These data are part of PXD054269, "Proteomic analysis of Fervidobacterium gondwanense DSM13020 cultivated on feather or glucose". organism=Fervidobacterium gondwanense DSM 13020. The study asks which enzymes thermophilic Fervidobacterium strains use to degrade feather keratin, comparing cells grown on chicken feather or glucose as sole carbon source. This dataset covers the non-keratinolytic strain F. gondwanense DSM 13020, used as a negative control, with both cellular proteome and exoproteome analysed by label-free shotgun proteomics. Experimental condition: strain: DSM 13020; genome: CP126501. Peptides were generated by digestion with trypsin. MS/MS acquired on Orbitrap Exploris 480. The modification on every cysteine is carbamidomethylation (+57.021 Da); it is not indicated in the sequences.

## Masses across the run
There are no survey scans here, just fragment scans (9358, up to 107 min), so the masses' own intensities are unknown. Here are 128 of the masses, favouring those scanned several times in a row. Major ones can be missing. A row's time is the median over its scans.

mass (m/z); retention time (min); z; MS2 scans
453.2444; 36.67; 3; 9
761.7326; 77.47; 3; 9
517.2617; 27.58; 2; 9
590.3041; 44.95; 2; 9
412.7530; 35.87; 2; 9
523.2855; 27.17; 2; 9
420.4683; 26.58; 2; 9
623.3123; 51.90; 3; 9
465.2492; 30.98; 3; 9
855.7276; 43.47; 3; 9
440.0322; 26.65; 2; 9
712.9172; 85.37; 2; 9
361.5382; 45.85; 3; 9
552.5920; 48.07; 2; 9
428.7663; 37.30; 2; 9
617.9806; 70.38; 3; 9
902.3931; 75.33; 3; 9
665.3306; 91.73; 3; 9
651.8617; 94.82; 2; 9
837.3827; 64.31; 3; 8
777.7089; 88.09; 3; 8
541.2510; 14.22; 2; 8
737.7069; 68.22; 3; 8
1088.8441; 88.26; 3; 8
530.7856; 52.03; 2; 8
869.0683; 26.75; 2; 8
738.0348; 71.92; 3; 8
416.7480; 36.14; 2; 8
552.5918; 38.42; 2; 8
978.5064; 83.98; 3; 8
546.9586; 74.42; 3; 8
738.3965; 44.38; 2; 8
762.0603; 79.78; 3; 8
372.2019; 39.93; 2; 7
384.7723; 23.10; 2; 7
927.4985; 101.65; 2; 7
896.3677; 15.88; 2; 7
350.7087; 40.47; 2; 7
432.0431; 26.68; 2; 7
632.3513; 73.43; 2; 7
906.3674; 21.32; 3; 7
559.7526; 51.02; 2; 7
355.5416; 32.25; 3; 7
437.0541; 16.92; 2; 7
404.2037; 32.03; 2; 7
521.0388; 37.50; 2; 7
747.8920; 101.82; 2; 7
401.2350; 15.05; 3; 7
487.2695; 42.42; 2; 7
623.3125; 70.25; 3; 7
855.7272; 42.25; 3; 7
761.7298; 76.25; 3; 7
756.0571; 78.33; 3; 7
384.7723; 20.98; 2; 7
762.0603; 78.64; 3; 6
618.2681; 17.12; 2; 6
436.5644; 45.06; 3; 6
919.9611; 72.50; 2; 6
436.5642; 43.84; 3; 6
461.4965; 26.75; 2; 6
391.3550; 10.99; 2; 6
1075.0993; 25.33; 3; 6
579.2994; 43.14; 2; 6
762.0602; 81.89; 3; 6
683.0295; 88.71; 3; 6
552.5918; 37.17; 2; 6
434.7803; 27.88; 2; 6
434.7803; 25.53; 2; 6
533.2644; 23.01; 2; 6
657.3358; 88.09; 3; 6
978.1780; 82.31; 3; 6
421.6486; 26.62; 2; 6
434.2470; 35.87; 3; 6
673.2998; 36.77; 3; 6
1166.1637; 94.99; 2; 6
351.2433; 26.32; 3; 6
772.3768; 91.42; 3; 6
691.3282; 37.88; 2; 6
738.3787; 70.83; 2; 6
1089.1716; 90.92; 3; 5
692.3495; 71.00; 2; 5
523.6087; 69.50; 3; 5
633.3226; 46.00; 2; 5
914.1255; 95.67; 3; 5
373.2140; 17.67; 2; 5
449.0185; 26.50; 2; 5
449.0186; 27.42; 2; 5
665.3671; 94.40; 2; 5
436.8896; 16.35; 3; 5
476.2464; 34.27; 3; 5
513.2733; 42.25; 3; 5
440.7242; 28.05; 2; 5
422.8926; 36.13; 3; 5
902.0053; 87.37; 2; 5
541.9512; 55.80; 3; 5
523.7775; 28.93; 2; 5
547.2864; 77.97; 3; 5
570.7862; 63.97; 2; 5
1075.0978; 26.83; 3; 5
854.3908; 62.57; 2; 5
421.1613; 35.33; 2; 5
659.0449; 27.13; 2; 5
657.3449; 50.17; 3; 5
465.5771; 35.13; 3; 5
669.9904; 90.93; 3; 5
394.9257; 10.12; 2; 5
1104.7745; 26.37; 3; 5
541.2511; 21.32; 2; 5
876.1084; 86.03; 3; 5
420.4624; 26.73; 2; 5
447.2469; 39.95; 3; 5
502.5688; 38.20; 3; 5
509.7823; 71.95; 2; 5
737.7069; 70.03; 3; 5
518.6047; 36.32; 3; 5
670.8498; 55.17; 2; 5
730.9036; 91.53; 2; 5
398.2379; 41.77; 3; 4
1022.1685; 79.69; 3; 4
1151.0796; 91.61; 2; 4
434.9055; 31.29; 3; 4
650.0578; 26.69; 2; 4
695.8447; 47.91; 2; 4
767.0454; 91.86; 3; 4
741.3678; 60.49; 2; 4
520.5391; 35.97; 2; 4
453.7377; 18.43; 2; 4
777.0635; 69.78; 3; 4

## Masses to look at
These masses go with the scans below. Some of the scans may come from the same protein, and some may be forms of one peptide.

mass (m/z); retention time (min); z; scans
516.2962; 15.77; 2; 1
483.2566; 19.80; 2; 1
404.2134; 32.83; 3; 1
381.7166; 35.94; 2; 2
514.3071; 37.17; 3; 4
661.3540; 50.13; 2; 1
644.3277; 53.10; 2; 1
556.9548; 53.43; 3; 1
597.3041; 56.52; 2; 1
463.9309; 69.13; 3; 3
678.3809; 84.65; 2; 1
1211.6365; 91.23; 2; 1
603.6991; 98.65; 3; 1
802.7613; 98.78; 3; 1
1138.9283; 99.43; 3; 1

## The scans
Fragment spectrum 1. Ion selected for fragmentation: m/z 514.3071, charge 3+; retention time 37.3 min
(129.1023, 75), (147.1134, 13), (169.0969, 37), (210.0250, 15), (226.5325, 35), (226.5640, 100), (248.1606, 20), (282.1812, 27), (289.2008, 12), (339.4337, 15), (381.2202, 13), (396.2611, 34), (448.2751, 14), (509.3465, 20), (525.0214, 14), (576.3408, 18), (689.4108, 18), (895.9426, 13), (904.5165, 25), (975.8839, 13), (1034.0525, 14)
Interpretation: KVPAIQSQIQTVTK
Assignment confidence: confident
From: Monosaccharide ABC transporter substrate-binding protein, CUT2 family (SAMN02745226_00333, A0A1M7RY77)
Labelled peaks: 129.1023 = y_1-H2O; 396.2611 = b_4; 282.1812 = PAI internal; 904.5165 = y_8; 248.1606 = y_2; 509.3465 = b_5; 576.3408 = y_5; 689.4108 = y_6; 448.2751 = y_4; 147.1134 = y_1

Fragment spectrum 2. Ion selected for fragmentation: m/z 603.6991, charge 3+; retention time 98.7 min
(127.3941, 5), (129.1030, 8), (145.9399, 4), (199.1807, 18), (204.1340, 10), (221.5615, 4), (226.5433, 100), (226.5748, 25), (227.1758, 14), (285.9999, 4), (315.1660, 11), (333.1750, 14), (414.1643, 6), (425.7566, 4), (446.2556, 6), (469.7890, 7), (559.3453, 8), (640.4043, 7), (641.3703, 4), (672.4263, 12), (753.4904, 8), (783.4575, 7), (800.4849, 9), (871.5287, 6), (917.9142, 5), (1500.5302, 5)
Interpretation: LLVKDAINAAQLLIEGK
Assignment confidence: confident
From: Monosaccharide ABC transporter substrate-binding protein, CUT2 family (SAMN02745226_00333, A0A1M7RY77)
Labelled peaks: 199.1807 = a_2; 333.1750 = y_3; 227.1758 = b_2; 672.4263 = y_6; 315.1660 = y_3-H2O; 204.1340 = y_2; 800.4849 = y_7; 559.3453 = y_5; 753.4904 = b_7; 129.1030 = y_1-H2O; 783.4575 = y_7-NH3; 469.7890 = b_9(2+); 640.4043 = b_6; 446.2556 = y_4; 871.5287 = y_8; 425.7566 = b_8-NH3(2+)

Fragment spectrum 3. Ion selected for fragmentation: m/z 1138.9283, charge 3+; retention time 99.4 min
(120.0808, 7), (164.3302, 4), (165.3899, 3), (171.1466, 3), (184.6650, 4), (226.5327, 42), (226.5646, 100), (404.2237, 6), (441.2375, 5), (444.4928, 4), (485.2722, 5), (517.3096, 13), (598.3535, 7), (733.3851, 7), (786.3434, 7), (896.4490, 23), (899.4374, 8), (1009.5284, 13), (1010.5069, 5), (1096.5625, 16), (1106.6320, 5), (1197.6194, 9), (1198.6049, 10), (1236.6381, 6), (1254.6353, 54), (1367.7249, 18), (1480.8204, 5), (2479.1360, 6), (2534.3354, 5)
Interpretation: LKNELPTLESEEISFGFLIGTSLYTDIATGR
Assignment confidence: fairly confident
From: FecR family protein (SAMN02745226_00216, A0A1M7RVH0)
Labelled peaks: 1254.6353 = b_11; 896.4490 = y_8; 1367.7249 = y_13; 1096.5625 = y_10; 1009.5284 = y_9; 517.3096 = y_5; 1197.6194 = y_11; 733.3851 = y_7; 598.3535 = b_5; 120.0808 = imm. F; 404.2237 = y_4; 1236.6381 = b_11-H2O; 1480.8204 = y_14; 441.2375 = ELPT internal; 485.2722 = b_4

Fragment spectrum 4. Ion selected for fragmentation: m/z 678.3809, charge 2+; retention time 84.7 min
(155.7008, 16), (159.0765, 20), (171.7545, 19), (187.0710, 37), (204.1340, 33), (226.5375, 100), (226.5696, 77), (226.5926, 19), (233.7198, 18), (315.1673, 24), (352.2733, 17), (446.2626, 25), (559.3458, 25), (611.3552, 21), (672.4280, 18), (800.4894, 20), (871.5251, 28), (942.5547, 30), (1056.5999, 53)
Compared with scan 2, this peptide measures about 453.33 Da lighter. Shared peaks include that scan's y_2, y_4, y_5, y_6, y_7 and y_8. Shifted by that mass: scan 2's b_6 to 187.0710 (b_2 here).
Interpretation: DAINAAQLLIEGK
Assignment confidence: confident
From: Monosaccharide ABC transporter substrate-binding protein, CUT2 family (SAMN02745226_00333, A0A1M7RY77)
Labelled peaks: 1056.5999 = y_10; 187.0710 = b_2; 204.1340 = y_2; 942.5547 = y_9; 871.5251 = y_8; 559.3458 = y_5; 446.2626 = y_4; 315.1673 = y_3-H2O; 800.4894 = y_7; 159.0765 = a_2; 672.4280 = y_6

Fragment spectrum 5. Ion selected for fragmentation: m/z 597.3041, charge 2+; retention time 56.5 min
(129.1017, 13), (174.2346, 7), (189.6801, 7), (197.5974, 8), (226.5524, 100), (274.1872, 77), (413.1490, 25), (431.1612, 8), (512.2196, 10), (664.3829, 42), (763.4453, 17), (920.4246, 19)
Interpretation: [Gln->pyro-Glu]-QSMTVFKDVR
Assignment confidence: fairly confident
From: Monosaccharide ABC transporter substrate-binding protein, CUT2 family (SAMN02745226_00333, A0A1M7RY77)
Labelled peaks: 274.1872 = y_2; 664.3829 = y_5; 413.1490 = b_4-H2O; 920.4246 = b_8; 763.4453 = y_6; 512.2196 = b_5-H2O; 431.1612 = b_4

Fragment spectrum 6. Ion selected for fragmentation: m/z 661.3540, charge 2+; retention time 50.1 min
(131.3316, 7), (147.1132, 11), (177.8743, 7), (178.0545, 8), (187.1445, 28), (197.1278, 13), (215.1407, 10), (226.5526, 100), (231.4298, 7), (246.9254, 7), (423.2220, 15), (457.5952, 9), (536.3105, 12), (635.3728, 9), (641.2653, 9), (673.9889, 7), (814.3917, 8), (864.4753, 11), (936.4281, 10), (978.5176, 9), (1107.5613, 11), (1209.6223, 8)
Interpretation: ITENTQVLFEK
Assignment confidence: confident
From: FecR family protein (SAMN02745226_00216, A0A1M7RVH0)
Labelled peaks: 187.1445 = a_2; 423.2220 = y_3; 197.1278 = b_2-H2O; 536.3105 = y_4; 864.4753 = y_7; 1107.5613 = y_9; 147.1132 = y_1; 215.1407 = b_2; 635.3728 = y_5; 978.5176 = y_8

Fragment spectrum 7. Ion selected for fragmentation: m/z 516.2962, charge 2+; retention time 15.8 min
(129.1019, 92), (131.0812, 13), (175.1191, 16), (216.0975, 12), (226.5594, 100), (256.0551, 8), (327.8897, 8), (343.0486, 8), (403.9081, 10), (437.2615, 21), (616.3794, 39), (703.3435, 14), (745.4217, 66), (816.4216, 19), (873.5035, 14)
Interpretation: SAKEVTQLR
Assignment confidence: confident
Labelled peaks: 745.4217 = y_6; 616.3794 = y_5; 437.2615 = y_7(2+); 175.1191 = y_1; 131.0812 = a_2

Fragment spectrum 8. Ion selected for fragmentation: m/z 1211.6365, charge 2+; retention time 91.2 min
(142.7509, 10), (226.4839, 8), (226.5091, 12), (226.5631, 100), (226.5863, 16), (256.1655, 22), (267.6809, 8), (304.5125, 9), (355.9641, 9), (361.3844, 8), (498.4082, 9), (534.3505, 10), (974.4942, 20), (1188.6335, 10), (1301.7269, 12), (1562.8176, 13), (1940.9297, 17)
Interpretation: VGVLISSGM[Oxidation]GGFLTLSEQNEVLR
Assignment confidence: fairly confident
From: 3-oxoacyl-[acyl-carrier-protein] synthase 2 (SAMN02745226_00606, A0A1M7S6Z7)
Labelled peaks: 256.1655 = b_3; 974.4942 = b_11; 1940.9297 = y_18; 1562.8176 = y_14; 1301.7269 = y_11; 1188.6335 = y_10

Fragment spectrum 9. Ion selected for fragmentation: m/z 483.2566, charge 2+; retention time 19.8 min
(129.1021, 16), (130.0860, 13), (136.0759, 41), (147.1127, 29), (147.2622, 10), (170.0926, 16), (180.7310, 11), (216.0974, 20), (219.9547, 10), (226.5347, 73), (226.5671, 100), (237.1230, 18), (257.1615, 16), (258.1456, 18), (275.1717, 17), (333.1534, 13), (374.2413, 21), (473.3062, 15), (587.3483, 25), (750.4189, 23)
Interpretation: GGTYNVVQK
Assignment confidence: confident
From: FecR family protein (SAMN02745226_00216, A0A1M7RVH0)
Labelled peaks: 136.0759 = imm. Y; 147.1127 = y_1; 587.3483 = y_5; 750.4189 = y_6; 374.2413 = y_3; 216.0974 = b_3; 258.1456 = y_2-NH3; 275.1717 = y_2; 129.1021 = y_1-H2O; 257.1615 = y_2-H2O; 473.3062 = y_4; 130.0860 = y_1-NH3

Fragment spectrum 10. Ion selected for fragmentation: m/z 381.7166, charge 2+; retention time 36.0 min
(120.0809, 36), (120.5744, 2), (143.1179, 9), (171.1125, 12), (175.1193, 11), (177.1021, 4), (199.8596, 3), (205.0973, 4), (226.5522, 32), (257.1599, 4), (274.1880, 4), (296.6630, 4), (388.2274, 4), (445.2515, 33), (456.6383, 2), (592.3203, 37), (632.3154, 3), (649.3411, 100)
Interpretation: LGFGNVR
Assignment confidence: confident
From: FecR family protein (SAMN02745226_00216, A0A1M7RVH0)
Labelled peaks: 649.3411 = y_6; 592.3203 = y_5; 120.0809 = imm. F; 445.2515 = y_4; 171.1125 = b_2; 175.1193 = y_1; 143.1179 = a_2; 296.6630 = y_5(2+); 177.1021 = GF-CO internal; 388.2274 = y_3; 257.1599 = y_2-NH3; 274.1880 = y_2; 205.0973 = GF internal; 632.3154 = y_6-NH3

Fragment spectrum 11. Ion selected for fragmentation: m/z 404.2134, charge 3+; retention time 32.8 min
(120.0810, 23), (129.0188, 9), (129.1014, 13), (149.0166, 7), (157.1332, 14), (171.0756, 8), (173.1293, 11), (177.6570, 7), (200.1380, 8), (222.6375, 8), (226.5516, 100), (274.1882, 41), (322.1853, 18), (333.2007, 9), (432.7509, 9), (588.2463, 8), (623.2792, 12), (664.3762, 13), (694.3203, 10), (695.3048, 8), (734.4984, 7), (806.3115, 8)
Interpretation: QSMTVFKDVR
Assignment confidence: fairly confident
From: Monosaccharide ABC transporter substrate-binding protein, CUT2 family (SAMN02745226_00333, A0A1M7RY77)
Labelled peaks: 274.1882 = y_2; 120.0810 = imm. F; 664.3762 = y_5; 694.3203 = b_6; 432.7509 = y_7(2+)

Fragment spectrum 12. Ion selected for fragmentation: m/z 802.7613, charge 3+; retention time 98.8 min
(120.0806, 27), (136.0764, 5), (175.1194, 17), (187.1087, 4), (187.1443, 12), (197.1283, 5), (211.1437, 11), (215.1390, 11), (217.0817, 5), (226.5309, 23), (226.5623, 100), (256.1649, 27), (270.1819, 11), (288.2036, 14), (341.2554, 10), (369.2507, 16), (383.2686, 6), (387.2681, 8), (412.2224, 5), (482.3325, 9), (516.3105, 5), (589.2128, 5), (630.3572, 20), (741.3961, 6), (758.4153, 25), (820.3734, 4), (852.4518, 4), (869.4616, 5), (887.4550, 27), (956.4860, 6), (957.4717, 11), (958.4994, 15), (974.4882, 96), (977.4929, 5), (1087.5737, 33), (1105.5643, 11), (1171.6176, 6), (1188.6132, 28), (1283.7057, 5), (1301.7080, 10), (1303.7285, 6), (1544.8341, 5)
Against scan 8, this peptide measures about 16.00 Da lighter. Recurring here: that scan's b_3, y_10 and y_11. Shifted by that mass: that scan's b_11 to 958.4994.
Interpretation: VGVLISSGMGGFLTLSEQNEVLR
Assignment confidence: confident
From: 3-oxoacyl-[acyl-carrier-protein] synthase 2 (SAMN02745226_00606, A0A1M7S6Z7)
Labelled peaks: 974.4882 = y_8; 1087.5737 = y_9; 1188.6132 = y_10; 120.0806 = imm. F; 887.4550 = y_7; 256.1649 = b_3; 758.4153 = y_6; 630.3572 = y_5; 175.1194 = y_1; 369.2507 = b_4; 958.4994 = b_11; 288.2036 = y_2; 187.1443 = LT-CO internal; 957.4717 = y_8-NH3; 215.1390 = LT internal; 1105.5643 = b_12; 270.1819 = GVL internal; 1301.7080 = y_11; 341.2554 = a_4; 482.3325 = b_5; 387.2681 = y_3; 956.4860 = y_8-H2O; 741.3961 = y_6-NH3; 516.3105 = y_4; 869.4616 = y_7-H2O; 1283.7057 = y_11-H2O; 1544.8341 = y_14-H2O; 197.1283 = LT-H2O internal; 217.0817 = SE internal

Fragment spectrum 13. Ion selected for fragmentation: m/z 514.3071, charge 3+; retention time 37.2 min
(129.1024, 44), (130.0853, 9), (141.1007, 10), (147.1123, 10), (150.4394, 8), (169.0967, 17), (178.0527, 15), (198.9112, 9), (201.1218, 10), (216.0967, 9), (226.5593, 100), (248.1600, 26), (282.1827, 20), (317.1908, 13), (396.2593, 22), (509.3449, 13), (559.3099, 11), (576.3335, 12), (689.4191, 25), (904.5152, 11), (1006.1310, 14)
Same precursor as scan 1 and at about the same time. Shared peaks include scan 1's b_4, b_5, y_1, y_2, y_5, y_6 and y_8.
Interpretation: KVPAIQSQIQTVTK
Assignment confidence: confident
From: Monosaccharide ABC transporter substrate-binding protein, CUT2 family (SAMN02745226_00333, A0A1M7RY77)
Labelled peaks: 129.1024 = y_1-H2O; 248.1600 = y_2; 689.4191 = y_6; 396.2593 = b_4; 282.1827 = PAI internal; 509.3449 = b_5; 576.3335 = y_5; 904.5152 = y_8; 559.3099 = y_5-NH3; 147.1123 = y_1; 130.0853 = y_1-NH3

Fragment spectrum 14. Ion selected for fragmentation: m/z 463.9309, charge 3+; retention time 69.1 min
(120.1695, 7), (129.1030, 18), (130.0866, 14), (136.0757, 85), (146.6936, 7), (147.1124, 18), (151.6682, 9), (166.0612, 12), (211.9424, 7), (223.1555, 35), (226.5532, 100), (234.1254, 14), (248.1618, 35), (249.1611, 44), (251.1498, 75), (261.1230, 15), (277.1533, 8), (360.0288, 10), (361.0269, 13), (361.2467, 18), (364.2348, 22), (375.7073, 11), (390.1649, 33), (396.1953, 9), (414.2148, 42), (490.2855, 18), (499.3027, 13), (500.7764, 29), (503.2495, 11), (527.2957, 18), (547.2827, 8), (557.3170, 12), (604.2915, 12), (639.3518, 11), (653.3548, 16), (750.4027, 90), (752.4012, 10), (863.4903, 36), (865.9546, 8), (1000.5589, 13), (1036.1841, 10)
Interpretation: LYLHLPYEITK
Assignment confidence: confident
From: FecR family protein (SAMN02745226_00216, A0A1M7RVH0)
Labelled peaks: 750.4027 = y_6; 136.0757 = imm. Y; 251.1498 = LH internal; 249.1611 = a_2; 414.2148 = YLH internal; 863.4903 = y_7; 223.1555 = LH-CO internal; 248.1618 = y_2; 390.1649 = PYE internal; 500.7764 = y_8(2+); 364.2348 = LHL internal; 129.1030 = y_1-H2O; 147.1124 = y_1; 527.2957 = b_4; 361.2467 = y_3; 490.2855 = y_4; 653.3548 = y_5; 261.1230 = PY internal; 130.0866 = y_1-NH3; 1000.5589 = y_8; 499.3027 = a_4; 557.3170 = y_9(2+); 503.2495 = LPYE internal; 375.7073 = y_6(2+); 277.1533 = b_2

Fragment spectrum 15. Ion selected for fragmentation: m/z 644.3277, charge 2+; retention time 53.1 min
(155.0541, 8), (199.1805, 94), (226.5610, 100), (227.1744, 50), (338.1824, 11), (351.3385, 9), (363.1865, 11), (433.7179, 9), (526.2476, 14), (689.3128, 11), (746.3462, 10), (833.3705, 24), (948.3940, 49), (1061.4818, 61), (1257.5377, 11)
Interpretation: ILIDSGYYSEK
Assignment confidence: confident
From: Monosaccharide ABC transporter substrate-binding protein, CUT2 family (SAMN02745226_00333, A0A1M7RY77)
Labelled peaks: 199.1805 = a_2; 1061.4818 = y_9; 227.1744 = b_2; 948.3940 = y_8; 833.3705 = y_7; 526.2476 = y_4; 363.1865 = y_3; 689.3128 = y_5; 746.3462 = y_6

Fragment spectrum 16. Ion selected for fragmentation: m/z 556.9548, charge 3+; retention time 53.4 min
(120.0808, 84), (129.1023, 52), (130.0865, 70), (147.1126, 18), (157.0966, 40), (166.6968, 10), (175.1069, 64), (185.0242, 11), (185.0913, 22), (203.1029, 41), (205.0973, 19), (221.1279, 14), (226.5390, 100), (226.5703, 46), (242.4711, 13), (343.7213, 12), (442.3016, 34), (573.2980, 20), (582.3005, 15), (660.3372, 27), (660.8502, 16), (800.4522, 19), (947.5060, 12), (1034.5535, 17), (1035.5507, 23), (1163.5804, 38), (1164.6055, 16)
Interpretation: TTFGVESFDDKPVVK
Assignment confidence: confident
From: FecR family protein (SAMN02745226_00216, A0A1M7RVH0)
Labelled peaks: 120.0808 = imm. F; 130.0865 = y_1-NH3; 175.1069 = a_2; 129.1023 = y_1-H2O; 203.1029 = b_2; 157.0966 = GV internal; 1163.5804 = y_10; 442.3016 = y_4; 660.3372 = y_12(2+); 185.0913 = b_2-H2O; 573.2980 = y_10-H2O(2+); 205.0973 = FG internal; 800.4522 = y_7; 147.1126 = y_1; 1034.5535 = y_9; 582.3005 = y_10(2+); 947.5060 = y_8

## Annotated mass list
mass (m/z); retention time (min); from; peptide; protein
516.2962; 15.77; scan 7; SAKEVTQLR; -
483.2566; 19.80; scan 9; GGTYNVVQK; FecR family protein (A0A1M7RVH0)
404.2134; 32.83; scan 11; QSMTVFKDVR; Monosaccharide ABC transporter substrate-binding protein, CUT2 family (A0A1M7RY77)
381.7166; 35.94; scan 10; LGFGNVR; FecR family protein (A0A1M7RVH0)
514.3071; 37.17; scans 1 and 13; KVPAIQSQIQTVTK; Monosaccharide ABC transporter substrate-binding protein, CUT2 family (A0A1M7RY77)
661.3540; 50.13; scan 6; ITENTQVLFEK; FecR family protein (A0A1M7RVH0)
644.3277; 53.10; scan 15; ILIDSGYYSEK; Monosaccharide ABC transporter substrate-binding protein, CUT2 family (A0A1M7RY77)
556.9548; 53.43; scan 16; TTFGVESFDDKPVVK; FecR family protein (A0A1M7RVH0)
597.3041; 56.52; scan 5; [Gln->pyro-Glu]-QSMTVFKDVR; Monosaccharide ABC transporter substrate-binding protein, CUT2 family (A0A1M7RY77)
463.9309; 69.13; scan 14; LYLHLPYEITK; FecR family protein (A0A1M7RVH0)
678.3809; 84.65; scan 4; DAINAAQLLIEGK; Monosaccharide ABC transporter substrate-binding protein, CUT2 family (A0A1M7RY77)
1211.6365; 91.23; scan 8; VGVLISSGM[Oxidation]GGFLTLSEQNEVLR; 3-oxoacyl-[acyl-carrier-protein] synthase 2 (A0A1M7S6Z7)
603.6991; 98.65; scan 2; LLVKDAINAAQLLIEGK; Monosaccharide ABC transporter substrate-binding protein, CUT2 family (A0A1M7RY77)
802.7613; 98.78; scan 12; VGVLISSGMGGFLTLSEQNEVLR; 3-oxoacyl-[acyl-carrier-protein] synthase 2 (A0A1M7S6Z7)
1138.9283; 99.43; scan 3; LKNELPTLESEEISFGFLIGTSLYTDIATGR; FecR family protein (A0A1M7RVH0)

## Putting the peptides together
- Scans 1, 2, 4, 5, 11, 13 and 15: 5 peptides of Monosaccharide ABC transporter substrate-binding protein, CUT2 family (SAMN02745226_00333, A0A1M7RY77). These scans cover residues 286-312, 326-339 and 345-355 of its 359 residues.
- Scans 3, 6, 9, 10, 14 and 16: 6 peptides of FecR family protein (SAMN02745226_00216, A0A1M7RVH0). These scans cover residues 186-196, 214-222, 243-257, 458-475 and 600-630 of its 722 residues.